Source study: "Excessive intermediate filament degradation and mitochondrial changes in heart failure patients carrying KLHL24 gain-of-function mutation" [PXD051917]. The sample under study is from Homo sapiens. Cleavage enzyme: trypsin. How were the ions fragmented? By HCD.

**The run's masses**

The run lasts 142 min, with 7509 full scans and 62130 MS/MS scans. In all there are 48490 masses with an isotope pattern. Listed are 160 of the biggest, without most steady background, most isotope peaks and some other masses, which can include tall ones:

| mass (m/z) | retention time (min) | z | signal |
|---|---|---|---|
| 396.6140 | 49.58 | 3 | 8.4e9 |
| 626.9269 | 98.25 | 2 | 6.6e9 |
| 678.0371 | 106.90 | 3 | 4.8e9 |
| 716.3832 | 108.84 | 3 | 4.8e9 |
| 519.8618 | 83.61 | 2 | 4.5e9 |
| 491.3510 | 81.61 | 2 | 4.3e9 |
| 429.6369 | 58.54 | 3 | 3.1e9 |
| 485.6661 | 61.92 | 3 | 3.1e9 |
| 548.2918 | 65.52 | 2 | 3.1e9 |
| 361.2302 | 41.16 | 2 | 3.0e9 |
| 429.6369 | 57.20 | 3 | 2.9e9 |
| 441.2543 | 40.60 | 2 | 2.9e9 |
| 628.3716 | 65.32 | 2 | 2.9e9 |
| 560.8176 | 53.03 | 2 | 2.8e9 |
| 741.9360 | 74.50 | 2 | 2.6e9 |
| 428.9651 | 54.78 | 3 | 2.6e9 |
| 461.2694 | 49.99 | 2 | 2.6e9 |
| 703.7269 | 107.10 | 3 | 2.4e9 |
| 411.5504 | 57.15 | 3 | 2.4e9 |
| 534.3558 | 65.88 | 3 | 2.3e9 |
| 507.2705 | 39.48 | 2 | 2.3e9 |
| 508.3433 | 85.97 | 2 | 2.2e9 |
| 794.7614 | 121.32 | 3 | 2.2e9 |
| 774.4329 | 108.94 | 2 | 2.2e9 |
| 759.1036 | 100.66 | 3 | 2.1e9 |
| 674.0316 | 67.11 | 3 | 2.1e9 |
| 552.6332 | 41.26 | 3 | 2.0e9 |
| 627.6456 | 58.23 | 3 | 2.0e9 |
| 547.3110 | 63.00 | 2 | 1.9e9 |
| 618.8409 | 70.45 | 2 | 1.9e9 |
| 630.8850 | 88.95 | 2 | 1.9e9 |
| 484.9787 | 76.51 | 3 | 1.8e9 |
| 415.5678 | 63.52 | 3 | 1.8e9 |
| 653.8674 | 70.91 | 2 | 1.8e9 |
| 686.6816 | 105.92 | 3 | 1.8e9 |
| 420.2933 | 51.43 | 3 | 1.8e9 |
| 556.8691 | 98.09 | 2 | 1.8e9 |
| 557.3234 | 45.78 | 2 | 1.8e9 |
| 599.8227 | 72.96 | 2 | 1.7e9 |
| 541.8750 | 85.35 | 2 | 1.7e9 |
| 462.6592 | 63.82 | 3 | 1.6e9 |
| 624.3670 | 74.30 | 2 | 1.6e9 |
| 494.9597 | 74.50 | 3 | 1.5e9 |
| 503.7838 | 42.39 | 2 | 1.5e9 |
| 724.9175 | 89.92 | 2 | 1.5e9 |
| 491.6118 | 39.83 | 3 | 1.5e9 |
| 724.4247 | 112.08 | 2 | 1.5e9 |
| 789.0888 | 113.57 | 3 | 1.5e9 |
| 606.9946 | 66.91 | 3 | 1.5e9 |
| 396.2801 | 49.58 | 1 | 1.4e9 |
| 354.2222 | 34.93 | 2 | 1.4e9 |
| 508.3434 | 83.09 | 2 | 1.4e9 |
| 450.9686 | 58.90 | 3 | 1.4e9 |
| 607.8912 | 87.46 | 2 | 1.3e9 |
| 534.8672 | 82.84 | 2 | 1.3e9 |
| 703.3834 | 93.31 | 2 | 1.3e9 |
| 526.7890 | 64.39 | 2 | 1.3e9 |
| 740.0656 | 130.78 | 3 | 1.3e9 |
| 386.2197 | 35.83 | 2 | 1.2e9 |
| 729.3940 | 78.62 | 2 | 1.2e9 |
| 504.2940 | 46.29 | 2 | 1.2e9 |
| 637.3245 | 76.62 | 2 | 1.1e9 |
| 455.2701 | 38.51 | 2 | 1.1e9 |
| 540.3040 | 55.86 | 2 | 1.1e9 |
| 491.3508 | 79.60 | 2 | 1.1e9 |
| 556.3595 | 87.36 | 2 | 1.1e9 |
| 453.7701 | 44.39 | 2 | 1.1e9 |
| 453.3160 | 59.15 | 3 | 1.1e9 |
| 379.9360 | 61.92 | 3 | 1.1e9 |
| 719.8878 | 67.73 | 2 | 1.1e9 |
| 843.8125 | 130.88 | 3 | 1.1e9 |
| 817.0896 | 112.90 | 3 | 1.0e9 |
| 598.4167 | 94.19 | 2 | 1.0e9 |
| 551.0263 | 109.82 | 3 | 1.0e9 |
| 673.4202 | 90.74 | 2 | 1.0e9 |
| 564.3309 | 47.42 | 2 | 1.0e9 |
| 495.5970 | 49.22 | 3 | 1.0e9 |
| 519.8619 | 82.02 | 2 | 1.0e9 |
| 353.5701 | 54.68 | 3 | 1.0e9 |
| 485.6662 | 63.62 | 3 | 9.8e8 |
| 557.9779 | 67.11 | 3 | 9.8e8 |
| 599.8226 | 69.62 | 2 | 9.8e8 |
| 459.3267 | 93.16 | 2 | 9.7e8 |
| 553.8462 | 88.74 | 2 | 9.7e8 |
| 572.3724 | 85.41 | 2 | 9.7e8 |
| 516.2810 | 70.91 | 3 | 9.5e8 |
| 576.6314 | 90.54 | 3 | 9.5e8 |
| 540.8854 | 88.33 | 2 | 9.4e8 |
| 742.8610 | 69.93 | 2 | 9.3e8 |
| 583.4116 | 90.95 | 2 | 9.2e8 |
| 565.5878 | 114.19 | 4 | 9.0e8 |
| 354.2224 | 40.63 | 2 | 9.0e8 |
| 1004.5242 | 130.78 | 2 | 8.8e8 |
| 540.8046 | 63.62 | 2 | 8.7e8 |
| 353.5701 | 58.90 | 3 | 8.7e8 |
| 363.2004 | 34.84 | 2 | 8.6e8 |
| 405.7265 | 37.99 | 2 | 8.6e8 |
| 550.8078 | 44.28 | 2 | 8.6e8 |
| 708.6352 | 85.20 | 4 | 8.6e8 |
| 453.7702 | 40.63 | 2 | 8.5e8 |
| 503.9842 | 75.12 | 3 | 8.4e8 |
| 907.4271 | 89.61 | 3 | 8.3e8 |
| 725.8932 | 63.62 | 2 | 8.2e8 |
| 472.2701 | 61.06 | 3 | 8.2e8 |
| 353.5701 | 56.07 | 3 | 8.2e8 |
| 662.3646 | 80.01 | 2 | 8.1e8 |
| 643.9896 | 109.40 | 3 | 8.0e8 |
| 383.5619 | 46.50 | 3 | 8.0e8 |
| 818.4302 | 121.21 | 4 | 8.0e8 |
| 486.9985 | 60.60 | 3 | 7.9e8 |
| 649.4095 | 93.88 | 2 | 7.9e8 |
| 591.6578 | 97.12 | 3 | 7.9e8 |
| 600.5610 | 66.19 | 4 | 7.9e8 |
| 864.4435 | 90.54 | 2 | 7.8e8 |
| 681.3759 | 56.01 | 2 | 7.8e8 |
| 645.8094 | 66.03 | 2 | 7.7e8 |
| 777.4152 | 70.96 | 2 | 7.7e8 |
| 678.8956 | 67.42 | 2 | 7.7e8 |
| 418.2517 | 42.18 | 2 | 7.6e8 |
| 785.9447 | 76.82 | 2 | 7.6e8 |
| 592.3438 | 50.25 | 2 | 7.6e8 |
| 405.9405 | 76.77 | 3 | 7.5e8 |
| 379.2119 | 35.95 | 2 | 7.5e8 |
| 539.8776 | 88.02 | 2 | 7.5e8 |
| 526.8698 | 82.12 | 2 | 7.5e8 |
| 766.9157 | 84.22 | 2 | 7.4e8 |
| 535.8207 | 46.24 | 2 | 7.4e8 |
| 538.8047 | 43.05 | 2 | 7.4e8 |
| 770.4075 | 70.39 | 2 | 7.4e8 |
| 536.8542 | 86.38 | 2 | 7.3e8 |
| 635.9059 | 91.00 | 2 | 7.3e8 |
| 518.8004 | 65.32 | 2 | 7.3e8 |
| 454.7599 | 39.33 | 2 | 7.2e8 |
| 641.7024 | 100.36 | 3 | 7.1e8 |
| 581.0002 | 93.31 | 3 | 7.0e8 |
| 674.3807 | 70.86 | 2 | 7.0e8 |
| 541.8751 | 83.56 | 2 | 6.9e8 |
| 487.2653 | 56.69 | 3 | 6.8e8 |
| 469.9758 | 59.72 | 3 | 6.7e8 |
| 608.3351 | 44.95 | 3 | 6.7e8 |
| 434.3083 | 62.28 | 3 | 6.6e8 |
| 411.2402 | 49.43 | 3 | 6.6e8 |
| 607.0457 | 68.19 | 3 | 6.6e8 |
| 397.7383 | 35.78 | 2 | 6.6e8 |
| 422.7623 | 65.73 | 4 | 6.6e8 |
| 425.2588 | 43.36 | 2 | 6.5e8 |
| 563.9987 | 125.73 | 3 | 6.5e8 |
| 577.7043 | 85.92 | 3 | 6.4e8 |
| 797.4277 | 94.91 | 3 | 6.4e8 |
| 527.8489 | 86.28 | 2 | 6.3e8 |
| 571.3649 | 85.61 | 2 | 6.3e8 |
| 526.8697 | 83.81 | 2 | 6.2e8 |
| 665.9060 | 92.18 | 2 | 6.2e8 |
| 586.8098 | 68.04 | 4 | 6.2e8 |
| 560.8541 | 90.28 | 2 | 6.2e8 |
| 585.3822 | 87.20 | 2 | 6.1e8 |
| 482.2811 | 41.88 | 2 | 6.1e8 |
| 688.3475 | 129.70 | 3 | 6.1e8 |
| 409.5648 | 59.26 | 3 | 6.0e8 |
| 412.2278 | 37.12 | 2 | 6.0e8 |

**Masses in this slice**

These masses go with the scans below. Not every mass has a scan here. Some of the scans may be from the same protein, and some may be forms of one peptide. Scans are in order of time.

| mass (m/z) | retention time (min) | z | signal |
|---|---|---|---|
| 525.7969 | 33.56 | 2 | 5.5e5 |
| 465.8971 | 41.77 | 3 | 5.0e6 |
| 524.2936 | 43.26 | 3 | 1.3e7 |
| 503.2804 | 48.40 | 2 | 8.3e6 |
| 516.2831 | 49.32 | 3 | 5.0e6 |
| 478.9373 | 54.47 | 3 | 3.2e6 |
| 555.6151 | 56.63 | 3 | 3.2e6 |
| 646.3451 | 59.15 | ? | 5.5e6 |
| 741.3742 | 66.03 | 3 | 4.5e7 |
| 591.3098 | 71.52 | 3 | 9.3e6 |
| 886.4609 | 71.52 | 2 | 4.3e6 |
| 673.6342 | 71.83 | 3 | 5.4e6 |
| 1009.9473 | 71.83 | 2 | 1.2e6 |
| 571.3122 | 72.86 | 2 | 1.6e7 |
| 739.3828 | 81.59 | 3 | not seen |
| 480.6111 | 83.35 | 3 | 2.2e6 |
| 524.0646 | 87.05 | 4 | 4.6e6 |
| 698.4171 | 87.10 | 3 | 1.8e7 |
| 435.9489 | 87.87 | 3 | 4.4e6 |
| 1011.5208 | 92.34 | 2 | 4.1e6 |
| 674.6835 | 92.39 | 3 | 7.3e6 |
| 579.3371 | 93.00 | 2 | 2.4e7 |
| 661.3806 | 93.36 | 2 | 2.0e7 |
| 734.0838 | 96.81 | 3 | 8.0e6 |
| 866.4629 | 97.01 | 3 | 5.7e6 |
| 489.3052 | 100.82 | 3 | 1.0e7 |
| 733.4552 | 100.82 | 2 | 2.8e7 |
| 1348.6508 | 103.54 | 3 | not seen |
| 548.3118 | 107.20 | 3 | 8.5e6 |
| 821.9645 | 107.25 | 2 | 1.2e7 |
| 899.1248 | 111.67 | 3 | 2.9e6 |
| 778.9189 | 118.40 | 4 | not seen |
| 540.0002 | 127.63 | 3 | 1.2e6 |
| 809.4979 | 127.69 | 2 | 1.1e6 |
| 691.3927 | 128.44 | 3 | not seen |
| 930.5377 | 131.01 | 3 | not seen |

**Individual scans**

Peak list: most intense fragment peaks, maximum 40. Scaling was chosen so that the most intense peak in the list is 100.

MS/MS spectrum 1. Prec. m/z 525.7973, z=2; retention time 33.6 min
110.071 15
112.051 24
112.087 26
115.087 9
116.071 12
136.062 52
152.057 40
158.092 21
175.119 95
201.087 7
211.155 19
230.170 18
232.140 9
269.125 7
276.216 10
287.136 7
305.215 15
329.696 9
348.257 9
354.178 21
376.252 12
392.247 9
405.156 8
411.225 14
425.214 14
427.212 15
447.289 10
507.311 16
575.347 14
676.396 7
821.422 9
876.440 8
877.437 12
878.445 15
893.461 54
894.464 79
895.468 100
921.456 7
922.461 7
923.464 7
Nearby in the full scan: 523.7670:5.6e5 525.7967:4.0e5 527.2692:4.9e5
Possible sequences:
- (+304.21)-AAQTAER: high
Protein: Cdc42-interacting protein 4 (TRIP10, Q15642)
Fragment ions: 112.087 -> immonium R-NH3, 158.092 -> y1-NH3, 175.119 -> y1, 287.136 -> y2-NH3, 305.215 -> intact tag, 348.257 -> a1, 376.252 -> b1, 447.289 -> b2, 575.347 -> b3, 676.396 -> b4

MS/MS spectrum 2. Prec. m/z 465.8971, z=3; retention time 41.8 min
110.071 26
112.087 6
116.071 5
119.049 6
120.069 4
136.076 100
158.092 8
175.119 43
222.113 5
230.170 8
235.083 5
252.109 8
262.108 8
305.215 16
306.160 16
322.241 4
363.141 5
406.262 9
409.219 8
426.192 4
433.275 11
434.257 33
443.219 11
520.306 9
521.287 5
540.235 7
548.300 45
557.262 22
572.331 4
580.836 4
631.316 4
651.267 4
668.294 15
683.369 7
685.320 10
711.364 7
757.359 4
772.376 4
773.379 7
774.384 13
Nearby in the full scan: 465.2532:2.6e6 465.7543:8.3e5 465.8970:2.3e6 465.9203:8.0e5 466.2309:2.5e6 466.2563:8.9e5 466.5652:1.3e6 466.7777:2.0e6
Possible sequences:
- (+304.21)-ENYQNHMR: high
Protein: Nebulin-related-anchoring protein (NRAP, Q86VF7)
Fragment ions: 110.071 -> immonium H, 112.087 -> immonium R-NH3, 136.076 -> immonium Y, 158.092 -> y1-NH3, 175.119 -> y1, 222.113 -> y3^2+, 252.109 -> NH internal, 305.215 -> intact tag, 306.160 -> y2, 406.262 -> a1, 426.192 -> y3-NH3, 434.257 -> b1, 443.219 -> y3, 520.306 -> a2, 540.235 -> y4-NH3, 548.300 -> b2, 557.262 -> y4, 668.294 -> y5-NH3, 683.369 -> a3, 685.320 -> y5, 711.364 -> b3

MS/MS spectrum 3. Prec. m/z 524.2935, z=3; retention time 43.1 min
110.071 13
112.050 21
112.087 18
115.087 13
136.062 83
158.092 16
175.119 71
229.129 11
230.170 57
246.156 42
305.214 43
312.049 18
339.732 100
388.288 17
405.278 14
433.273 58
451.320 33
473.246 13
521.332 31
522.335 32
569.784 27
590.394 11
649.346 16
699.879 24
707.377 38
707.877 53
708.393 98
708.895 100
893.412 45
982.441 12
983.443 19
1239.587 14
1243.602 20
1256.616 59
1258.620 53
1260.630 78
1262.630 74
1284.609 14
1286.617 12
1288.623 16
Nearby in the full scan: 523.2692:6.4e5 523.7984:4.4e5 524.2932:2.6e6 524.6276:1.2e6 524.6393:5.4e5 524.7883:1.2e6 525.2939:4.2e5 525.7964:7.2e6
Possible sequences:
- (+304.21)-QSEEDARK(+304.21): high
Protein: NEDD8 ultimate buster 1 (NUB1, Q9Y5A7)
Fragment ions: 112.087 -> immonium R-NH3, 305.214 -> intact tag, 339.732 -> y3^2+, 405.278 -> a1, 433.273 -> b1, 451.320 -> y1, 590.394 -> y2-NH3, 649.346 -> b3, 893.412 -> b5

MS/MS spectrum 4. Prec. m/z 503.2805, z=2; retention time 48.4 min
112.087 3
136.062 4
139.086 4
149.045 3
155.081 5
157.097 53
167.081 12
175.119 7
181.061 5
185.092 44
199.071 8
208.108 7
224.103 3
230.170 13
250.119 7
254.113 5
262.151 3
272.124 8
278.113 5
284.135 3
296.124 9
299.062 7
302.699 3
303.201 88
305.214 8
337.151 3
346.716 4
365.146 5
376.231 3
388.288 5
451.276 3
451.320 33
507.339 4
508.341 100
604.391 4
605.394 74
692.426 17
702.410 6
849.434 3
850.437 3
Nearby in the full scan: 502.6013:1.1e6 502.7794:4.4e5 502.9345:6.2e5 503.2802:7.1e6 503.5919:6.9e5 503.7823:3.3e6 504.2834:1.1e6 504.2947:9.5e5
Possible sequences:
- (+42.01)-SSPSPGK(+304.21): high
Protein: Ubiquitin-conjugating enzyme E2 H (UBE2H, P62256)
Fragment ions: 155.081 -> PG internal, 157.097 -> SP-CO internal, 167.081 -> SP-H2O internal, 185.092 -> SP internal, 199.071 -> b2-H2O, 254.113 -> SPS-H2O internal, 272.124 -> SPS internal, 296.124 -> b3-H2O, 305.214 -> intact tag, 346.716 -> y4^2+, 451.320 -> y1, 508.341 -> y2, 605.394 -> y3, 692.426 -> y4

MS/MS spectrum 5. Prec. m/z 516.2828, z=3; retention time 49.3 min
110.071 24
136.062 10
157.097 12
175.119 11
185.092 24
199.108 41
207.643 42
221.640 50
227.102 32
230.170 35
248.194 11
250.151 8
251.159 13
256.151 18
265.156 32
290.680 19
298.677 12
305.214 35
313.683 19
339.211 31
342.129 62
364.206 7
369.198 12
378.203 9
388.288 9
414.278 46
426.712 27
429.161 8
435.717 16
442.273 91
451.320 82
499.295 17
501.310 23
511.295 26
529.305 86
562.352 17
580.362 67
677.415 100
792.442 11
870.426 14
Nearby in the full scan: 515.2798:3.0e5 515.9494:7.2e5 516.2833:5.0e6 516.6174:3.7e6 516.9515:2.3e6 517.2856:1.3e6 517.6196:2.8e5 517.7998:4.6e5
Possible sequences:
- (+304.21)-HSPEDPEK(+304.21): high
Protein: DNA-dependent protein kinase catalytic subunit (PRKDC, P78527)
Fragment ions: 110.071 -> immonium H, 157.097 -> SP-CO internal, 185.092 -> SP internal, 199.108 -> PE-CO internal, 221.640 -> b1^2+, 227.102 -> PE internal, 256.151 -> b2-H2O^2+, 265.156 -> b2^2+, 305.214 -> intact tag, 313.683 -> b3^2+, 339.211 -> y3^2+, 342.129 -> PED internal, 369.198 -> b4-H2O^2+, 378.203 -> b4^2+, 414.278 -> a1, 426.712 -> b5-H2O^2+, 429.161 -> SPED internal, 435.717 -> b5^2+, 442.273 -> b1, 451.320 -> y1, 501.310 -> a2, 511.295 -> b2-H2O, 529.305 -> b2, 562.352 -> y2-H2O, 580.362 -> y2, 677.415 -> y3, 792.442 -> y4, 870.426 -> b5

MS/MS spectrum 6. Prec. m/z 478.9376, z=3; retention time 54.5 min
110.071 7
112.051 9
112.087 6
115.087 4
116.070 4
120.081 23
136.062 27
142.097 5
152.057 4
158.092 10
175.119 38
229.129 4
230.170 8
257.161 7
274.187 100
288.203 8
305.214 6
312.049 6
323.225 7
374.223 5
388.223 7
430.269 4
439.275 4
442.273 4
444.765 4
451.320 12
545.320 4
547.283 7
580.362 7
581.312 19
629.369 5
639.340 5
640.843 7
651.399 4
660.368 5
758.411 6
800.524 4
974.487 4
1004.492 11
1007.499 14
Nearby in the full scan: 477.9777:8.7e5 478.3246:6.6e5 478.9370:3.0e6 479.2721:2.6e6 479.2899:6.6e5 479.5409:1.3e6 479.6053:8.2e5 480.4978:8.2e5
Possible sequences:
- (+304.21)-RANELASDVR: high
Protein: Nebulin-related-anchoring protein (NRAP, Q86VF7)
Fragment ions: 112.087 -> immonium R-NH3, 158.092 -> y1-NH3, 175.119 -> y1, 257.161 -> y2-NH3, 274.187 -> y2, 305.214 -> intact tag, 388.223 -> b4^2+, 444.765 -> b5^2+, 547.283 -> y5, 581.312 -> b8^2+, 629.369 -> b3-NH3, 660.368 -> y6, 758.411 -> b4-NH3, 974.487 -> y9

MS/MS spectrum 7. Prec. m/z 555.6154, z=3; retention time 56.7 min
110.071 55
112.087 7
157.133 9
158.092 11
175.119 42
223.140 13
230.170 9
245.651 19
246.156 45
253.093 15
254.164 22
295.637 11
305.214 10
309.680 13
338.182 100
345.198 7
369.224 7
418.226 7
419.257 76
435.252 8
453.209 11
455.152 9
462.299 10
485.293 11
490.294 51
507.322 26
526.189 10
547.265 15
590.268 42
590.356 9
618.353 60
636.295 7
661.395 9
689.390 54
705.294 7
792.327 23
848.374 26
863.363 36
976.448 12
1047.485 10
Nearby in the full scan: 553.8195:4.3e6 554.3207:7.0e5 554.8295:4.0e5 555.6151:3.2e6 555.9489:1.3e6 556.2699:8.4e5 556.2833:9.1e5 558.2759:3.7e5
Possible sequences:
- (+304.21)-NAQALASDHDYR: high
Protein: Nebulin-related-anchoring protein (NRAP, Q86VF7)
Fragment ions: 110.071 -> immonium H, 112.087 -> immonium R-NH3, 158.092 -> y1-NH3, 175.119 -> y1, 253.093 -> DH internal, 295.637 -> y4^2+, 305.214 -> intact tag, 338.182 -> y2, 419.257 -> b1, 453.209 -> y3, 455.152 -> SDHD internal, 462.299 -> a2, 490.294 -> b2, 590.268 -> y4, 590.356 -> a3, 618.353 -> b3, 661.395 -> a4, 689.390 -> b4, 705.294 -> y5, 792.327 -> y6, 863.363 -> y7, 976.448 -> y8, 1047.485 -> y9

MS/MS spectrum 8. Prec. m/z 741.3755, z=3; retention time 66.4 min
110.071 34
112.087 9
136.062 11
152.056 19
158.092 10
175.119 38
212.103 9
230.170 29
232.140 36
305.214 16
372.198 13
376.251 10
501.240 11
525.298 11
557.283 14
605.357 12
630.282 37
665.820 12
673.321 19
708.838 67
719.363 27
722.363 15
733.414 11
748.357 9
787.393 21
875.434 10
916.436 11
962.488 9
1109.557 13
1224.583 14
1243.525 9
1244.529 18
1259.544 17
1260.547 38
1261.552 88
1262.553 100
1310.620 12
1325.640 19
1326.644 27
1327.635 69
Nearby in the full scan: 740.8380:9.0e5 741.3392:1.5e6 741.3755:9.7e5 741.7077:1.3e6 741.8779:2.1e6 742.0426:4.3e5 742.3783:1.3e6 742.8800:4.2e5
Possible sequences:
- (+304.21)-ATQQQHDFTLTQTADGR: high
Protein: DNA-dependent protein kinase catalytic subunit (PRKDC, P78527)
Fragment ions: 110.071 -> immonium H, 112.087 -> immonium R-NH3, 158.092 -> y1-NH3, 175.119 -> y1, 232.140 -> y2, 305.214 -> intact tag, 376.251 -> b1, 501.240 -> y5-H2O, 557.283 -> b7^2+, 605.357 -> b3, 630.282 -> y6-NH3, 733.414 -> b4, 748.357 -> y7, 962.488 -> y9, 1109.557 -> y10, 1224.583 -> y11

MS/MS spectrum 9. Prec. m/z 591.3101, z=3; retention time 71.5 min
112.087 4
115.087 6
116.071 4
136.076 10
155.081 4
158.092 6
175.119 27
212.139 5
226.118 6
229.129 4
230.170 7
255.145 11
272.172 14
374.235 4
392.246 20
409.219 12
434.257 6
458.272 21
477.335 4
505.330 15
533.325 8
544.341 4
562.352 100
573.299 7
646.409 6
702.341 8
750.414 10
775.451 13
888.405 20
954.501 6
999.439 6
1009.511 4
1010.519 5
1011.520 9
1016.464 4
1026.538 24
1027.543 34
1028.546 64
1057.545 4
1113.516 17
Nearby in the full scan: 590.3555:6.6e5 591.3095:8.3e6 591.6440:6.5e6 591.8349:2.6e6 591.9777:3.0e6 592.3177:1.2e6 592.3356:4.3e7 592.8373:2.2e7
Possible sequences:
- (+304.21)-SLGPPQGEEDSVPR: high
Protein: DNA-dependent protein kinase catalytic subunit (PRKDC, P78527)
Fragment ions: 112.087 -> immonium R-NH3, 155.081 -> GP internal, 158.092 -> y1-NH3, 175.119 -> y1, 226.118 -> PQ internal, 255.145 -> y2-NH3, 272.172 -> y2, 392.246 -> b1, 458.272 -> y4, 477.335 -> a2, 505.330 -> b2, 544.341 -> b3-H2O, 562.352 -> b3, 573.299 -> y5, 702.341 -> y6, 888.405 -> y8, 999.439 -> y9-NH3, 1016.464 -> y9, 1113.516 -> y10

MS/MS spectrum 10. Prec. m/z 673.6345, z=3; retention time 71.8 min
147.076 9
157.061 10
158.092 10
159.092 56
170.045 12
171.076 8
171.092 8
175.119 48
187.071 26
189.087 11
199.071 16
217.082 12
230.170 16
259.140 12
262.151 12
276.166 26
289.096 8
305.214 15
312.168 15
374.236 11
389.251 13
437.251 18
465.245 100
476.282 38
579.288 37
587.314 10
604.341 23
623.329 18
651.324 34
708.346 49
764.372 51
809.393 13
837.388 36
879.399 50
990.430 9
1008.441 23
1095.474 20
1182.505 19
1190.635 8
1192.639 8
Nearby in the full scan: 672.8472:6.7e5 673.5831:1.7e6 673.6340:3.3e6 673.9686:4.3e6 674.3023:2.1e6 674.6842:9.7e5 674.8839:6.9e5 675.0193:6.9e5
Possible sequences:
- (+304.21)-C(+57.02)WGESSEDC(+57.02)QSLTR: high
Protein: Receptor tyrosine-protein kinase erbB-2 (ERBB2, P04626)
Fragment ions: 158.092 -> y1-NH3, 159.092 -> immonium W, 175.119 -> y1, 187.071 -> GE internal, 189.087 -> ES-CO internal, 199.071 -> ES-H2O internal, 217.082 -> ES internal, 259.140 -> y2-NH3, 276.166 -> y2, 289.096 -> C(+57.02)Q internal, 305.214 -> intact tag, 389.251 -> y3, 437.251 -> a1, 465.245 -> b1, 476.282 -> y4, 587.314 -> y5-NH3, 604.341 -> y5, 623.329 -> a2, 651.324 -> b2, 708.346 -> b3, 764.372 -> y6, 809.393 -> a4, 837.388 -> b4, 879.399 -> y7, 990.430 -> y8-H2O, 1008.441 -> y8, 1095.474 -> y9, 1182.505 -> y10

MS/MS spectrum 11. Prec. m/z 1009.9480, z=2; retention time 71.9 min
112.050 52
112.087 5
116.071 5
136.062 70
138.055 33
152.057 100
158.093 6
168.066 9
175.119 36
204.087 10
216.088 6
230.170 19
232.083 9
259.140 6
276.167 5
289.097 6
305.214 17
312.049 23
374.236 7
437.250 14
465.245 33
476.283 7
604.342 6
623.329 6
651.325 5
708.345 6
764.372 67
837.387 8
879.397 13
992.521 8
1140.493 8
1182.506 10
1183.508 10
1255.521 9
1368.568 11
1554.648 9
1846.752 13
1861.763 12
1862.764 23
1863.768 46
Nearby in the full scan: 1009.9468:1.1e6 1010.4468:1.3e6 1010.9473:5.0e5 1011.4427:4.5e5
The same neutral mass as scan 10, at another charge and at about the same time. Shared peaks include that scan's b4, y1, y2, y4, y5, y6, y7 and y10.
Possible sequences:
- (+304.21)-C(+57.02)WGESSEDC(+57.02)QSLTR: high
Protein: Receptor tyrosine-protein kinase erbB-2 (ERBB2, P04626)
Fragment ions: 112.087 -> immonium R-NH3, 158.093 -> y1-NH3, 175.119 -> y1, 259.140 -> y2-NH3, 276.167 -> y2, 305.214 -> intact tag, 437.250 -> a1, 465.245 -> b1, 476.283 -> y4, 604.342 -> y5, 623.329 -> a2, 651.325 -> b2, 708.345 -> b3, 764.372 -> y6, 837.387 -> b4, 879.397 -> y7, 1140.493 -> b7, 1182.506 -> y10, 1183.508 -> y10 isotope, 1255.521 -> b8, 1368.568 -> y12, 1554.648 -> y13

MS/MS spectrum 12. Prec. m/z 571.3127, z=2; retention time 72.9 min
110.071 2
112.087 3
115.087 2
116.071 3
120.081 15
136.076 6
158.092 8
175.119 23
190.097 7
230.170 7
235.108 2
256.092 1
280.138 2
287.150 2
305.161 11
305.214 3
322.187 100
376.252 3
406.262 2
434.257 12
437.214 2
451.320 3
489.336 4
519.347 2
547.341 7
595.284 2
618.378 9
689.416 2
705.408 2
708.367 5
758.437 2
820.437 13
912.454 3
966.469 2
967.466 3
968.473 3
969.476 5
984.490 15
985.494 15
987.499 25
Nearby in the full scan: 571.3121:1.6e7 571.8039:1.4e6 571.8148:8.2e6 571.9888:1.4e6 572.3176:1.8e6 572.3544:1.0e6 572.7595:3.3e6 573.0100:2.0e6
Possible sequences:
- (+304.21)-EIASDFR: high
Protein: Nebulin-related-anchoring protein (NRAP, Q86VF7)
Fragment ions: 112.087 -> immonium R-NH3, 120.081 -> immonium F, 158.092 -> y1-NH3, 175.119 -> y1, 305.161 -> y2-NH3, 305.214 -> intact tag, 322.187 -> y2, 406.262 -> a1, 434.257 -> b1, 437.214 -> y3, 519.347 -> a2, 547.341 -> b2, 595.284 -> y5, 618.378 -> b3, 705.408 -> b4, 708.367 -> y6, 820.437 -> b5

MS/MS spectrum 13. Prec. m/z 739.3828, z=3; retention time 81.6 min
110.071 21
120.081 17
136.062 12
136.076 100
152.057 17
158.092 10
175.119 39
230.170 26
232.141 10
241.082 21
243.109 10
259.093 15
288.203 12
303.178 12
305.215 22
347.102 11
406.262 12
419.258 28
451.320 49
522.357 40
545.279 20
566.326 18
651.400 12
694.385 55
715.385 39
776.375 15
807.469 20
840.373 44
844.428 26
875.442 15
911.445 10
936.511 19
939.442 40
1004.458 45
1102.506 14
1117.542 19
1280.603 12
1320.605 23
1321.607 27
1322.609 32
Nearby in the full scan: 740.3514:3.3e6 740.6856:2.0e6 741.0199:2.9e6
Possible sequences:
- (+304.21)-NFQLEEEEQNEAK(+304.21): high
Protein: NEDD8 ultimate buster 1 (NUB1, Q9Y5A7)
Fragment ions: 120.081 -> immonium F, 305.215 -> intact tag, 419.258 -> b1, 451.320 -> y1, 522.357 -> y2, 566.326 -> b2, 651.400 -> y3, 694.385 -> b3, 807.469 -> b4, 936.511 -> b5
Likely co-fragmented peptide: (+304.21)-M(+15.99)EDSGVYLC(+57.02)EGINQAGR, 3+, precursor 740.35. Ions: 175.119 -> y1, 232.141 -> y2, 303.178 -> y3, 545.279 -> y5, 715.385 -> y7, 840.373 -> b5, 844.428 -> y8, 939.442 -> b6, 1004.458 -> y9, 1102.506 -> b7, 1117.542 -> y10, 1280.603 -> y11

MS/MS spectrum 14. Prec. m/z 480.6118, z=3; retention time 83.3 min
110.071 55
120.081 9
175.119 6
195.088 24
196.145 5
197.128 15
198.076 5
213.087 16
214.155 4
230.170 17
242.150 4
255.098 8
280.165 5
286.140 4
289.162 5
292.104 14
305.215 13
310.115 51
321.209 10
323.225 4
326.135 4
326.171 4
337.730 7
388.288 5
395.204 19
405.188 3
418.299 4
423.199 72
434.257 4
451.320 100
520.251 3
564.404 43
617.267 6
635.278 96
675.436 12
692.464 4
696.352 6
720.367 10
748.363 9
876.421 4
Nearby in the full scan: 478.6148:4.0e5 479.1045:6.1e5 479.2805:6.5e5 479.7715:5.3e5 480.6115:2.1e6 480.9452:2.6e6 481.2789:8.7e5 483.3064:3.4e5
Possible sequences:
- HGDLPDIQIK(+304.21): high
Protein: DNA-dependent protein kinase catalytic subunit (PRKDC, P78527)
Fragment ions: 110.071 -> immonium H, 195.088 -> b2, 213.087 -> PD internal, 214.155 -> IQ-CO internal, 242.150 -> IQ internal, 286.140 -> GDL internal, 292.104 -> b3-H2O, 305.215 -> intact tag, 310.115 -> b3, 326.171 -> DLP internal, 395.204 -> a4, 405.188 -> b4-H2O, 423.199 -> b4, 451.320 -> y1, 520.251 -> b5, 564.404 -> y2, 617.267 -> b6-H2O, 635.278 -> b6, 675.436 -> y3-NH3, 692.464 -> y3, 720.367 -> a7, 748.363 -> b7, 876.421 -> b8

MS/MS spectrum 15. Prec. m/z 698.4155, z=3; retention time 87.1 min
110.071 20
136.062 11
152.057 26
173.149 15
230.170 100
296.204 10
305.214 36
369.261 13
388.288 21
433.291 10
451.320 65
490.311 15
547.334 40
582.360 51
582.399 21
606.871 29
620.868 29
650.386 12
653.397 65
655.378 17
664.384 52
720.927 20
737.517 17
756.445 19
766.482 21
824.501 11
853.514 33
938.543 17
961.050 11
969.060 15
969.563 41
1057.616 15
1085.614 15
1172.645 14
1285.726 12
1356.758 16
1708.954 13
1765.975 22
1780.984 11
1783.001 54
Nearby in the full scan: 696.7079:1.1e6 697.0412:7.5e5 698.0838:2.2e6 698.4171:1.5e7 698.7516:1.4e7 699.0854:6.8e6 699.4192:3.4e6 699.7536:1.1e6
Possible sequences:
- (+304.21)-K(+304.21)QNNFSLAMK(+304.21): high
Protein: DNA-dependent protein kinase catalytic subunit (PRKDC, P78527)
Fragment ions: 305.214 -> intact tag, 369.261 -> b1^2+, 433.291 -> b2^2+, 451.320 -> y1, 490.311 -> b3^2+, 547.334 -> b4^2+, 582.360 -> y2, 620.868 -> b5^2+, 653.397 -> y3, 655.378 -> b6-H2O^2+, 664.384 -> b6^2+, 720.927 -> b7^2+, 737.517 -> b1, 756.445 -> b8^2+, 766.482 -> y4, 853.514 -> y5

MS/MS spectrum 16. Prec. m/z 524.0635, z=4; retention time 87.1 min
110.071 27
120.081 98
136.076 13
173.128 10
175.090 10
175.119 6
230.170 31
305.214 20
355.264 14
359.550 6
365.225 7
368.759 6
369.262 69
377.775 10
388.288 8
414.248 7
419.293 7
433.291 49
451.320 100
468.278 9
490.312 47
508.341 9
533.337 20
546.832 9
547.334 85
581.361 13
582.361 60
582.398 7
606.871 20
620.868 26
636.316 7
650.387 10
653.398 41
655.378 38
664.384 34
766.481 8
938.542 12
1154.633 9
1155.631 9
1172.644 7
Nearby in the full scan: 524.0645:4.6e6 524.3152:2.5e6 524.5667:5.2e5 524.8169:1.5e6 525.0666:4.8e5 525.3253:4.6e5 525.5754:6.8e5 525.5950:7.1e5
The same neutral mass as scan 15, at another charge and at about the same time. Recurring here: that scan's b3^2+, b4^2+, b5^2+, b6^2+, y1, y2, y3 and y4.
Possible sequences:
- (+304.21)-K(+304.21)QNNFSLAMK(+304.21): high
Protein: DNA-dependent protein kinase catalytic subunit (PRKDC, P78527)
Fragment ions: 120.081 -> immonium F, 305.214 -> intact tag, 369.262 -> b1^2+, 433.291 -> b2^2+, 451.320 -> y1, 490.312 -> b3^2+, 547.334 -> b4^2+, 582.361 -> y2, 620.868 -> b5^2+, 653.398 -> y3, 655.378 -> b6-H2O^2+, 664.384 -> b6^2+, 766.481 -> y4

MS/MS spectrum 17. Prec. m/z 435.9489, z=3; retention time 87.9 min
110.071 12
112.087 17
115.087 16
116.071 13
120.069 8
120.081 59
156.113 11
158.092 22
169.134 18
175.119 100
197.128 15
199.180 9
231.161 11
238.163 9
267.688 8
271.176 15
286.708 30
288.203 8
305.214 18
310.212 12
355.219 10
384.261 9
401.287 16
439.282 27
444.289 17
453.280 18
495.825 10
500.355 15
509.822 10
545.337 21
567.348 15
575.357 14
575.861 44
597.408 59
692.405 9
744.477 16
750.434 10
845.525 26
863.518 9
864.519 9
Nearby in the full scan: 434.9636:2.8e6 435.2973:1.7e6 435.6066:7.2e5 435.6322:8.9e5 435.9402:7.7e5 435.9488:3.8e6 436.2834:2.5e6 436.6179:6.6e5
Possible sequences:
- (+304.21)-RTFPVLLR: high
Protein: DNA-dependent protein kinase catalytic subunit (PRKDC, P78527)
Fragment ions: 112.087 -> immonium R-NH3, 120.081 -> immonium F, 158.092 -> y1-NH3, 169.134 -> PV-CO internal, 175.119 -> y1, 197.128 -> PV internal, 231.161 -> b1^2+, 271.176 -> y2-NH3, 288.203 -> y2, 305.214 -> intact tag, 310.212 -> PVL internal, 355.219 -> b3^2+, 384.261 -> y3-NH3, 401.287 -> y3, 453.280 -> b5^2+, 500.355 -> y4, 509.822 -> b6^2+, 545.337 -> b2-NH3, 597.408 -> y5, 692.405 -> b3-NH3, 744.477 -> y6, 845.525 -> y7

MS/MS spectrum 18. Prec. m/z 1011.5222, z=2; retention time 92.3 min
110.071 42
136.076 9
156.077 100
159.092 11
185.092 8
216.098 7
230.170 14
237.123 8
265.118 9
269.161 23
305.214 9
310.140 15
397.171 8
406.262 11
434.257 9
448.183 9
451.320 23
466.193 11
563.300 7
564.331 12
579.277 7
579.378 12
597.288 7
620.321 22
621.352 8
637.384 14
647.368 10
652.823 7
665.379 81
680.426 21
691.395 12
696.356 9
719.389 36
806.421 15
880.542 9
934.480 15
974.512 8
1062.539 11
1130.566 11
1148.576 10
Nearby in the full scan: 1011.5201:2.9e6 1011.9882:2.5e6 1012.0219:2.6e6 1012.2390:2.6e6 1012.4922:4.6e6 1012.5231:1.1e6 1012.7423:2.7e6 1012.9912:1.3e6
Possible sequences:
- (+304.21)-TTGTPPDSSLVTYELH: fairly high
Protein: Dynactin subunit 2 (DCTN2, Q13561)
Fragment ions: 110.071 -> immonium H, 136.076 -> immonium Y, 156.077 -> y1, 237.123 -> TY-CO internal, 265.118 -> TY internal, 269.161 -> y2, 305.214 -> intact tag, 310.140 -> PPD internal, 397.171 -> PPDS internal, 406.262 -> b1, 564.331 -> b3, 597.288 -> PPDSSL internal, 637.384 -> a4, 647.368 -> b4-H2O, 665.379 -> b4, 974.512 -> b7, 1130.566 -> b9-H2O, 1148.576 -> b9

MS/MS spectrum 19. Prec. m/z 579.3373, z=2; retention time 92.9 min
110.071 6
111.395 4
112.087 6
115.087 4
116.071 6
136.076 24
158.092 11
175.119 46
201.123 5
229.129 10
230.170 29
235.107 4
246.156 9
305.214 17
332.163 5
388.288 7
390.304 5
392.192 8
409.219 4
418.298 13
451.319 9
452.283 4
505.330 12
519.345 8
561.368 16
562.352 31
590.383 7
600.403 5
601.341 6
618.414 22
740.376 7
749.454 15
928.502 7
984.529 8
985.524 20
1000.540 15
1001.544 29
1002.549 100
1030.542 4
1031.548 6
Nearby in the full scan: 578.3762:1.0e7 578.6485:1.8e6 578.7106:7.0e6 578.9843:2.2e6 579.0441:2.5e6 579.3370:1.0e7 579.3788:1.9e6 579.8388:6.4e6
Possible sequences:
- (+304.21)-LSLMYAR: high
Protein: DNA-dependent protein kinase catalytic subunit (PRKDC, P78527)
Fragment ions: 112.087 -> immonium R-NH3, 136.076 -> immonium Y, 158.092 -> y1-NH3, 175.119 -> y1, 229.129 -> y2-NH3, 246.156 -> y2, 305.214 -> intact tag, 332.163 -> SLM internal, 390.304 -> a1, 392.192 -> y3-NH3, 409.219 -> y3, 418.298 -> b1, 505.330 -> b2, 600.403 -> b3-H2O, 618.414 -> b3, 740.376 -> y6, 749.454 -> b4

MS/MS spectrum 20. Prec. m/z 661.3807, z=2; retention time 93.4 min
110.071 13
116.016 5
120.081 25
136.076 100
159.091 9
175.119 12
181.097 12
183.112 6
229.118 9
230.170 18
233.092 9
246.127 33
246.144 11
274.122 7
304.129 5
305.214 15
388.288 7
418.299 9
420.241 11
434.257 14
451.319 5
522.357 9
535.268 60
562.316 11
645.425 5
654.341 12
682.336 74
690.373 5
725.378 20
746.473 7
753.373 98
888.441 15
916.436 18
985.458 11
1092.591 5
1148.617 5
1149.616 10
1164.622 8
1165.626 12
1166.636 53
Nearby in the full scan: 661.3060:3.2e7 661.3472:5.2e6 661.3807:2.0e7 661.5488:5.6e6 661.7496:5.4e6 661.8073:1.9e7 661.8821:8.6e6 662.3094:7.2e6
Possible sequences:
- (+304.21)-LLNTWTNR: fairly high
Protein: DNA-dependent protein kinase catalytic subunit (PRKDC, P78527)
Fragment ions: 159.091 -> immonium W, 175.119 -> y1, 305.214 -> intact tag, 418.299 -> b1, 645.425 -> b3, 746.473 -> b4

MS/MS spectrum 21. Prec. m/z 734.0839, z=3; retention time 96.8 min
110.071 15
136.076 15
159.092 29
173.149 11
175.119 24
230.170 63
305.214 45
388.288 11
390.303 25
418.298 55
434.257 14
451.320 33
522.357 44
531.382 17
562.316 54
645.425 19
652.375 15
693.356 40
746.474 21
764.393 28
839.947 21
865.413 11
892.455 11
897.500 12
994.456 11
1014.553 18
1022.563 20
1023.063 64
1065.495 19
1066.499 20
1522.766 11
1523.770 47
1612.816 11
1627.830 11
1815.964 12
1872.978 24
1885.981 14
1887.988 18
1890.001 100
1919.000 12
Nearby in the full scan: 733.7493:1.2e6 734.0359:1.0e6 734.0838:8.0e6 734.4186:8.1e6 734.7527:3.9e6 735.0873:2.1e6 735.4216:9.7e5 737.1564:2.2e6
Against scan 20, this peptide measures about 878.48 Da heavier. Shared peaks include scan 20's b1, b3 and b4.
Possible sequences:
- (+304.21)-LLNTWTNRYPDAK(+304.21): high
Protein: DNA-dependent protein kinase catalytic subunit (PRKDC, P78527)
Fragment ions: 136.076 -> immonium Y, 159.092 -> immonium W, 305.214 -> intact tag, 390.303 -> a1, 418.298 -> b1, 451.320 -> y1, 522.357 -> y2, 531.382 -> b2, 645.425 -> b3, 652.375 -> b8^2+, 746.474 -> b4, 839.947 -> b11^2+, 897.500 -> y5
Likely co-fragmented peptide: (+304.21)-EQMAQQLAEETQGFQR, 3+, precursor 733.37. Ions: 175.119 -> y1, 562.316 -> b2, 693.356 -> b3, 764.393 -> b4, 865.413 -> y7, 892.455 -> b5, 994.456 -> y8, 1065.495 -> y9

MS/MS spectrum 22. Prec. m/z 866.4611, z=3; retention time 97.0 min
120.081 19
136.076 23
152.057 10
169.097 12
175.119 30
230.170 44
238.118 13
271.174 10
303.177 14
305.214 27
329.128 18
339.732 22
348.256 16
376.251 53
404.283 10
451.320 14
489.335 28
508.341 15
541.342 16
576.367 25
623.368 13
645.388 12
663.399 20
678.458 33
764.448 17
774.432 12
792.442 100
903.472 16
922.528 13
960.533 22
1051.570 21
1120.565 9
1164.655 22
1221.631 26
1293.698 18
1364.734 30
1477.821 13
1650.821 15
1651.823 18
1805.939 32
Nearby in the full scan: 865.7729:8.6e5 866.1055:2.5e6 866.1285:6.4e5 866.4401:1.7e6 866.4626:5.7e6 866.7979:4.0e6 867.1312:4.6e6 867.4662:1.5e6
Possible sequences:
- (+304.21)-ALSSEPAC(+57.02)LAEIEEDK(+304.21)AR: high
Protein: DNA-dependent protein kinase catalytic subunit (PRKDC, P78527)
Fragment ions: 169.097 -> PA internal, 175.119 -> y1, 305.214 -> intact tag, 329.128 -> PAC(+57.02) internal, 339.732 -> y3^2+, 348.256 -> a1, 376.251 -> b1, 489.335 -> b2, 576.367 -> b3, 645.388 -> b4-H2O, 663.399 -> b4, 678.458 -> y3, 764.448 -> a5, 774.432 -> b5-H2O, 792.442 -> b5, 903.472 -> y13^2+, 922.528 -> y5, 960.533 -> b7, 1051.570 -> y6, 1120.565 -> b8, 1164.655 -> y7, 1293.698 -> y8, 1364.734 -> y9, 1477.821 -> y10, 1805.939 -> y13

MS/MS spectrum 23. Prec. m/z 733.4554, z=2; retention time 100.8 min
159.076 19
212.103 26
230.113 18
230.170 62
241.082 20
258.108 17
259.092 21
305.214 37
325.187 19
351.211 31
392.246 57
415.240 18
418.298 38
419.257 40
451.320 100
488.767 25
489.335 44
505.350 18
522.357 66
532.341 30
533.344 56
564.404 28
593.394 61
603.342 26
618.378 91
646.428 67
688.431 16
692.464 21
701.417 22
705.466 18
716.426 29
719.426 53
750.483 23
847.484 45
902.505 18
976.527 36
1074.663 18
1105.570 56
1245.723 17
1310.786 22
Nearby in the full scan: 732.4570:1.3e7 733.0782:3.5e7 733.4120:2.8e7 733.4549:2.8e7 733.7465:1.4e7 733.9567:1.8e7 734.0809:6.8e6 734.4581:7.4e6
Possible sequences:
- (+304.21)-SPNLWLK(+304.21): high
Protein: DNA-dependent protein kinase catalytic subunit (PRKDC, P78527)
Fragment ions: 305.214 -> intact tag, 325.187 -> PNL internal, 392.246 -> b1, 451.320 -> y1, 564.404 -> y2, 603.342 -> b3, 688.431 -> a4, 716.426 -> b4, 750.483 -> y3, 902.505 -> b5, 1074.663 -> y6
Likely co-fragmented peptide: (+304.21)-LAETQEEISAEVAAK(+304.21), 3+, precursor 733.08. Ions: 489.335 -> b2, 522.357 -> y2, 593.394 -> y3, 618.378 -> b3, 692.464 -> y4, 719.426 -> b4, 847.484 -> b5, 976.527 -> b6, 1105.570 -> b7

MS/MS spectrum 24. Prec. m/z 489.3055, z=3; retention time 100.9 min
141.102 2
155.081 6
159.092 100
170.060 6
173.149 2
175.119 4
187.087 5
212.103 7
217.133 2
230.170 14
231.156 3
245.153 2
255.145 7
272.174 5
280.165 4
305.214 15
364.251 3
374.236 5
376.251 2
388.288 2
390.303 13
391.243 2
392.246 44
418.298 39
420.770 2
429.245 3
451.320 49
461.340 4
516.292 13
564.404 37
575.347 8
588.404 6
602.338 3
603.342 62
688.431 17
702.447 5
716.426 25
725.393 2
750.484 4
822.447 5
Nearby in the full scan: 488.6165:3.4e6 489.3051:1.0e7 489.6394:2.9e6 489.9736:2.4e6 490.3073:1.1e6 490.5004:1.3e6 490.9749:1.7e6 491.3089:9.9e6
Same neutral mass as scan 23, in a different charge state and at about the same time. Shared peaks include that scan's b1, b3, b4, y1, y2 and y3.
Possible sequences:
- (+304.21)-SPNLWLK(+304.21): high
Protein: DNA-dependent protein kinase catalytic subunit (PRKDC, P78527)
Fragment ions: 159.092 -> immonium W, 212.103 -> PN internal, 305.214 -> intact tag, 364.251 -> a1, 392.246 -> b1, 451.320 -> y1, 564.404 -> y2, 575.347 -> a3, 603.342 -> b3, 688.431 -> a4, 716.426 -> b4, 750.484 -> y3

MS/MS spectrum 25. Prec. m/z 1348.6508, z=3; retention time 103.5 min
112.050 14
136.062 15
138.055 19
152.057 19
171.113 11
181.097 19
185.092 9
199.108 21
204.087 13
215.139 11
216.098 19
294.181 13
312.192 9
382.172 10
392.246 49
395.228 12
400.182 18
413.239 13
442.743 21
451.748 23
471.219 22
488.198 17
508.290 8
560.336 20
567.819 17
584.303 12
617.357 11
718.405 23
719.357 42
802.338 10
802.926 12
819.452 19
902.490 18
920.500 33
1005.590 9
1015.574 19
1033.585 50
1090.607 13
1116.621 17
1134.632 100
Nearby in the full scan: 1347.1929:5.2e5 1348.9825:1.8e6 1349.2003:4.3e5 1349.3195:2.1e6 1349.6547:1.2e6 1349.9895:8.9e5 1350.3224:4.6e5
Possible sequences:
- (+304.21)-SPAGTTTLTPSSQALTETPTSSDWQSTDATPTLTNSS: fairly high
Protein: Glycogen synthase kinase-3 alpha (GSK3A, P49840)
Fragment ions: 171.113 -> TP-CO internal, 181.097 -> TP-H2O internal, 185.092 -> PS internal, 199.108 -> TP internal, 215.139 -> TL internal, 216.098 -> SQ internal, 294.181 -> LTP-H2O internal, 312.192 -> LTP internal, 392.246 -> b1, 400.182 -> PSSQ internal, 413.239 -> TLTP internal, 471.219 -> PSSQA internal, 488.198 -> PTSSD internal, 560.336 -> b3, 584.303 -> PSSQAL internal, 617.357 -> b4, 718.405 -> b5, 719.357 -> y7, 819.452 -> b6, 902.490 -> b7-H2O, 920.500 -> b7, 1005.590 -> a8, 1015.574 -> b8-H2O, 1033.585 -> b8, 1116.621 -> b9-H2O, 1134.632 -> b9

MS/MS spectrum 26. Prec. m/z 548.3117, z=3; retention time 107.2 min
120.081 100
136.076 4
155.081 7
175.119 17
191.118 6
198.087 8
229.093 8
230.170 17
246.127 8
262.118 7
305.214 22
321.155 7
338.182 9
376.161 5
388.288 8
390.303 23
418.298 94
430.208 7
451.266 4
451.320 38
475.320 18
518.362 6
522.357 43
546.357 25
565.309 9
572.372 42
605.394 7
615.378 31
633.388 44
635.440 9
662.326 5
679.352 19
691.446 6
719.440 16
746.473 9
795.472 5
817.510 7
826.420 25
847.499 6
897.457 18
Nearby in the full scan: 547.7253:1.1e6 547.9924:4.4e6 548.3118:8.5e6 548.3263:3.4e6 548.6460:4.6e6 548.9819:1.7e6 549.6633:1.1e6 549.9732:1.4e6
Possible sequences:
- (+304.21)-LGASLAFNNIYR: high
Protein: DNA-dependent protein kinase catalytic subunit (PRKDC, P78527)
Fragment ions: 120.081 -> immonium F, 136.076 -> immonium Y, 175.119 -> y1, 229.093 -> NN internal, 262.118 -> FN internal, 305.214 -> intact tag, 321.155 -> y2-NH3, 338.182 -> y2, 376.161 -> FNN internal, 390.303 -> a1, 418.298 -> b1, 451.266 -> y3, 475.320 -> b2, 518.362 -> a3, 546.357 -> b3, 565.309 -> y4, 605.394 -> a4, 615.378 -> b4-H2O, 633.388 -> b4, 662.326 -> y5-NH3, 679.352 -> y5, 746.473 -> b5, 817.510 -> b6, 826.420 -> y6, 897.457 -> y7
Likely co-fragmented peptide: (+304.21)-IPGFQC(+57.02)LAK(+304.21), 3+, precursor 547.99. Ions: 451.320 -> y1, 522.357 -> y2, 572.372 -> b3, 635.440 -> y3, 719.440 -> b4, 795.472 -> y4, 847.499 -> b5

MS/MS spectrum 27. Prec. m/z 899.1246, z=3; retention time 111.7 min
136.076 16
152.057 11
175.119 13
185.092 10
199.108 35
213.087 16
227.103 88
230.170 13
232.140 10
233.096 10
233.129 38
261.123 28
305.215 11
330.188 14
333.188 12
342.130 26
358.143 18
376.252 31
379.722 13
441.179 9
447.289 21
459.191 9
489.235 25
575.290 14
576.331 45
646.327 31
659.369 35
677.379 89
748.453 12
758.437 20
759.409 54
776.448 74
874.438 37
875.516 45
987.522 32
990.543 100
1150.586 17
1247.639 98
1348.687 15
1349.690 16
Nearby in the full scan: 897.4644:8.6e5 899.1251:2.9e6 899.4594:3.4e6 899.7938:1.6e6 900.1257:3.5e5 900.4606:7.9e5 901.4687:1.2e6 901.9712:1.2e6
Possible sequences:
- (+304.21)-AAETVVDPEMTPYLDIANQTGR: high
Protein: NEDD8 ultimate buster 1 (NUB1, Q9Y5A7)
Fragment ions: 136.076 -> immonium Y, 175.119 -> y1, 185.092 -> DP-CO internal, 199.108 -> TP internal, 213.087 -> DP internal, 227.103 -> PE internal, 232.140 -> y2, 233.096 -> MT internal, 233.129 -> PY-CO internal, 261.123 -> PY internal, 305.215 -> intact tag, 333.188 -> y3, 342.130 -> DPE internal, 358.143 -> PEM internal, 376.252 -> b1, 447.289 -> b2, 459.191 -> PEMT internal, 489.235 -> PYLD internal, 575.290 -> y5, 576.331 -> b3, 646.327 -> y6, 659.369 -> b4-H2O, 677.379 -> b4, 748.453 -> a5, 758.437 -> b5-H2O, 759.409 -> y7, 776.448 -> b5, 874.438 -> y8, 875.516 -> b6, 987.522 -> y9, 990.543 -> b7, 1150.586 -> y10, 1247.639 -> y11, 1348.687 -> y12, 1349.690 -> y12 isotope

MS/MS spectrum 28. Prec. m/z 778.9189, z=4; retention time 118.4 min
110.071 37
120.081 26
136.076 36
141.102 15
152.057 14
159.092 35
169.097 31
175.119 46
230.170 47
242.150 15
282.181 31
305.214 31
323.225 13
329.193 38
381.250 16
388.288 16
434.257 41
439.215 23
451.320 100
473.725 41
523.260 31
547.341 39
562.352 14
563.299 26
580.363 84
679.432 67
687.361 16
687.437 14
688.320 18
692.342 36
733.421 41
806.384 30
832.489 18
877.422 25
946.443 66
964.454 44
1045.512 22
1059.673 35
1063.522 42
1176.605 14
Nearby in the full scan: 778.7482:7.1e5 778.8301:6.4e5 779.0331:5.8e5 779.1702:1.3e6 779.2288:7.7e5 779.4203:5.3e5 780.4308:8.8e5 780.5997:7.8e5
Possible sequences:
- (+304.21)-EEENASVIDSAELQAYPALVVEK(+304.21): high
Protein: DNA-dependent protein kinase catalytic subunit (PRKDC, P78527)
Fragment ions: 136.076 -> immonium Y, 141.102 -> PA-CO internal, 169.097 -> PA internal, 242.150 -> LQ internal, 282.181 -> PAL internal, 305.214 -> intact tag, 381.250 -> PALV internal, 434.257 -> b1, 451.320 -> y1, 562.352 -> y2-H2O, 563.299 -> b2, 580.363 -> y2, 679.432 -> y3, 692.342 -> b3, 806.384 -> b4, 832.489 -> y12^2+, 877.422 -> b5, 946.443 -> b6-H2O, 964.454 -> b6, 1045.512 -> b7-H2O, 1059.673 -> y7, 1063.522 -> b7, 1176.605 -> b8

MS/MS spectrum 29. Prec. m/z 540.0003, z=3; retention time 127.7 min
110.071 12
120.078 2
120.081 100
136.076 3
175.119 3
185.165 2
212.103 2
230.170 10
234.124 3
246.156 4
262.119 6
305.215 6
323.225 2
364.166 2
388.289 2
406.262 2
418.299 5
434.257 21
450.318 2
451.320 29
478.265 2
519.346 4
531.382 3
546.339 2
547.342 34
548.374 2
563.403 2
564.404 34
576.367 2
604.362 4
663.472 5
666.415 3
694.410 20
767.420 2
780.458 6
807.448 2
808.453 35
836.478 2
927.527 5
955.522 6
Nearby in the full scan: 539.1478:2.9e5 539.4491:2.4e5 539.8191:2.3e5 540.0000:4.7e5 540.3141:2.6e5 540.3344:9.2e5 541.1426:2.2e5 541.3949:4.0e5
Possible sequences:
- (+304.21)-EIFNFVLK(+304.21): high
Protein: DNA-dependent protein kinase catalytic subunit (PRKDC, P78527)
Fragment ions: 120.081 -> immonium F, 234.124 -> FN-CO internal, 262.119 -> FN internal, 305.215 -> intact tag, 406.262 -> a1, 434.257 -> b1, 451.320 -> y1, 519.346 -> a2, 547.342 -> b2, 564.404 -> y2, 663.472 -> y3, 666.415 -> a3, 694.410 -> b3, 780.458 -> a4, 808.453 -> b4, 927.527 -> a5, 955.522 -> b5

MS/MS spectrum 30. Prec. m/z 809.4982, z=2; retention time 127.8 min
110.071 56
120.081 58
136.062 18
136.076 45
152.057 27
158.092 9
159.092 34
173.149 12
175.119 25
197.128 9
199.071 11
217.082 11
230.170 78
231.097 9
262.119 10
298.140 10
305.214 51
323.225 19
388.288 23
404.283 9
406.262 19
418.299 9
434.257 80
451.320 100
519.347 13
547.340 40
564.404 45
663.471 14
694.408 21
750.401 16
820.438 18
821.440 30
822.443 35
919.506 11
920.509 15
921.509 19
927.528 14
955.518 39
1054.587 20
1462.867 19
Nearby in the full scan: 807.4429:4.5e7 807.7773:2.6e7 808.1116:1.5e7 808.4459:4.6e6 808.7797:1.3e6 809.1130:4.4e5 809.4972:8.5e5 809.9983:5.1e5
The same neutral mass as scan 29, in a different charge state and at about the same time. Shared peaks include that scan's b1, b2, b3, b5, y1, y2 and y3.
Possible sequences:
- (+304.21)-EIFNFVLK(+304.21): high
Protein: DNA-dependent protein kinase catalytic subunit (PRKDC, P78527)
Fragment ions: 120.081 -> immonium F, 262.119 -> FN internal, 305.214 -> intact tag, 406.262 -> a1, 434.257 -> b1, 451.320 -> y1, 519.347 -> a2, 547.340 -> b2, 564.404 -> y2, 663.471 -> y3, 694.408 -> b3, 927.528 -> a5, 955.518 -> b5, 1054.587 -> b6

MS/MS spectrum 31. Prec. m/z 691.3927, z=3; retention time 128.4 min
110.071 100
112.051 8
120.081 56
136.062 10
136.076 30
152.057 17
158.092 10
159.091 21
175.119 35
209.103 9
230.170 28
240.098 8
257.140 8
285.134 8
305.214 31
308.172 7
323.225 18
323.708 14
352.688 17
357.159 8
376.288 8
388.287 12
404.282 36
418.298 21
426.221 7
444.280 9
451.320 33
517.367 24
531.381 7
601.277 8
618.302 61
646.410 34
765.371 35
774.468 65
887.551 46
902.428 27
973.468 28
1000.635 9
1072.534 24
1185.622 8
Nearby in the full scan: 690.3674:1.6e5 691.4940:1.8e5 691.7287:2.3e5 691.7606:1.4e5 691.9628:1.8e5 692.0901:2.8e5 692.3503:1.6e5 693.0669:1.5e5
Possible sequences:
- (+304.21)-VLEQLIVAHFPMQSR: high
Protein: DNA-dependent protein kinase catalytic subunit (PRKDC, P78527)
Fragment ions: 110.071 -> immonium H, 120.081 -> immonium F, 158.092 -> y1-NH3, 175.119 -> y1, 209.103 -> AH internal, 257.140 -> HF-CO internal, 285.134 -> HF internal, 305.214 -> intact tag, 308.172 -> VAH internal, 357.159 -> PMQ internal, 376.288 -> a1, 404.282 -> b1, 517.367 -> b2, 601.277 -> y5-NH3, 618.302 -> y5, 646.410 -> b3, 765.371 -> y6, 774.468 -> b4, 887.551 -> b5, 902.428 -> y7, 973.468 -> y8, 1000.635 -> b6, 1072.534 -> y9, 1185.622 -> y10

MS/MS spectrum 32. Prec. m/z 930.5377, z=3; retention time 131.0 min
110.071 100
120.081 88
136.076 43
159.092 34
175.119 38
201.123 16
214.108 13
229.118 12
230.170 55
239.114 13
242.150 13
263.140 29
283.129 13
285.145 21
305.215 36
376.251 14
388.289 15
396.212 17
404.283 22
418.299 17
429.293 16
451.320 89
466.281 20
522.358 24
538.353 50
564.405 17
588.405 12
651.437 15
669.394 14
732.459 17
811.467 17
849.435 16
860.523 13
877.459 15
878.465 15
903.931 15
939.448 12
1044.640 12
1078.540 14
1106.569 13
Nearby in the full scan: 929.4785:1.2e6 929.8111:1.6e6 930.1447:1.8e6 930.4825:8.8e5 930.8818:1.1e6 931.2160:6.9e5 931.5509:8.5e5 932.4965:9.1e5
Possible sequences:
- (+304.21)-LQSVQALTEIQEFISFISK(+304.21): fairly high
Protein: DNA-dependent protein kinase catalytic subunit (PRKDC, P78527)
Fragment ions: 120.081 -> immonium F, 305.215 -> intact tag, 418.299 -> b1, 451.320 -> y1, 538.353 -> y2, 651.437 -> y3, 732.459 -> b4, 860.523 -> b5, 1044.640 -> b7

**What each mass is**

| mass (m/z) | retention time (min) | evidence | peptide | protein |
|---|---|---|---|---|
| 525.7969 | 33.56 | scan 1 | (+304.21)-AAQTAER | TRIP10 |
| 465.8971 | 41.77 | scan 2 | (+304.21)-ENYQNHMR | NRAP |
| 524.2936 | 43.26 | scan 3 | (+304.21)-QSEEDARK(+304.21) | NUB1 |
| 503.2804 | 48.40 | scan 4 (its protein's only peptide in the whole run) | (+42.01)-SSPSPGK(+304.21) | UBE2H (rests on one peptide) |
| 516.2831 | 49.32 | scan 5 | (+304.21)-HSPEDPEK(+304.21) | PRKDC |
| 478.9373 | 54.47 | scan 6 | (+304.21)-RANELASDVR | NRAP |
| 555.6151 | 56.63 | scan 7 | (+304.21)-NAQALASDHDYR | NRAP |
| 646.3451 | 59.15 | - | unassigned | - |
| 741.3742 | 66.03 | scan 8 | (+304.21)-ATQQQHDFTLTQTADGR | PRKDC |
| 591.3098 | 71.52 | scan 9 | (+304.21)-SLGPPQGEEDSVPR | PRKDC |
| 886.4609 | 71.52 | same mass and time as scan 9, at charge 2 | (+304.21)-SLGPPQGEEDSVPR | PRKDC |
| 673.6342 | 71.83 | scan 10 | (+304.21)-C(+57.02)WGESSEDC(+57.02)QSLTR | ERBB2 |
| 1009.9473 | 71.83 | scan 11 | (+304.21)-C(+57.02)WGESSEDC(+57.02)QSLTR | ERBB2 |
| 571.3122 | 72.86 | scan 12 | (+304.21)-EIASDFR | NRAP |
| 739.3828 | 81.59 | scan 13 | (+304.21)-NFQLEEEEQNEAK(+304.21) | NUB1 |
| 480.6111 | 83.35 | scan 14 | HGDLPDIQIK(+304.21) | PRKDC |
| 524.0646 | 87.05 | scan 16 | (+304.21)-K(+304.21)QNNFSLAMK(+304.21) | PRKDC |
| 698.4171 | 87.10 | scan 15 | (+304.21)-K(+304.21)QNNFSLAMK(+304.21) | PRKDC |
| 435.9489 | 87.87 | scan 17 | (+304.21)-RTFPVLLR | PRKDC |
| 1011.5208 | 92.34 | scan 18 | (+304.21)-TTGTPPDSSLVTYELH | DCTN2 |
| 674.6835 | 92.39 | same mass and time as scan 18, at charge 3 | (+304.21)-TTGTPPDSSLVTYELH | DCTN2 |
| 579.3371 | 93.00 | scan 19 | (+304.21)-LSLMYAR | PRKDC |
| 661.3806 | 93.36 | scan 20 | (+304.21)-LLNTWTNR | PRKDC |
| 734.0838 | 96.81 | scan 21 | (+304.21)-LLNTWTNRYPDAK(+304.21) | PRKDC |
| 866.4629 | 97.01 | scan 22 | (+304.21)-ALSSEPAC(+57.02)LAEIEEDK(+304.21)AR | PRKDC |
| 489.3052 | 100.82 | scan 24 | (+304.21)-SPNLWLK(+304.21) | PRKDC |
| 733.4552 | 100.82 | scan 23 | (+304.21)-SPNLWLK(+304.21) | PRKDC |
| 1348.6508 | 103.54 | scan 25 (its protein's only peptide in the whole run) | (+304.21)-SPAGTTTLTPSSQALTETPTSSDWQSTDATPTLTNSS | GSK3A (rests on one peptide) |
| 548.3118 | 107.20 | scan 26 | (+304.21)-LGASLAFNNIYR | PRKDC |
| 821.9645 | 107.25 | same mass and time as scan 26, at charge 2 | (+304.21)-LGASLAFNNIYR | PRKDC |
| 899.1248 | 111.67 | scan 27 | (+304.21)-AAETVVDPEMTPYLDIANQTGR | NUB1 |
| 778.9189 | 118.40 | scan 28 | (+304.21)-EEENASVIDSAELQAYPALVVEK(+304.21) | PRKDC |
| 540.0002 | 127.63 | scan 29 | (+304.21)-EIFNFVLK(+304.21) | PRKDC |
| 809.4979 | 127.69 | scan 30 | (+304.21)-EIFNFVLK(+304.21) | PRKDC |
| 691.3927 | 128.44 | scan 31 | (+304.21)-VLEQLIVAHFPMQSR | PRKDC |
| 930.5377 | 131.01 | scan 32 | (+304.21)-LQSVQALTEIQEFISFISK(+304.21) | PRKDC |

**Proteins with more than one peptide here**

- Scans 2, 6, 7 and 12: 4 peptides of Nebulin-related-anchoring protein (NRAP, Q86VF7). These scans cover residues 254-263, 410-417, 1371-1382 and 1544-1550 of its 1730 residues.
- Scans 3, 13 and 27: 3 peptides of NEDD8 ultimate buster 1 (NUB1, Q9Y5A7). These scans cover residues 160-180 and 200-221 of its 615 residues.
- Scans 5, 8, 9, 14, 15, 16, 17, 19, 20, 21, 22, 23, 24, 26, 28, 29, 30, 31 and 32: 16 peptides of DNA-dependent protein kinase catalytic subunit (PRKDC, P78527). These scans cover residues 247-254, 693-700, 964-971, 1076-1087, 1203-1209, 1713-1727, 2107-2120, 2637-2653, 2739-2745, 2777-2786, 3129-3147, 3160-3172, 3248-3257, 3340-3357 and 3427-3449 of its 4128 residues.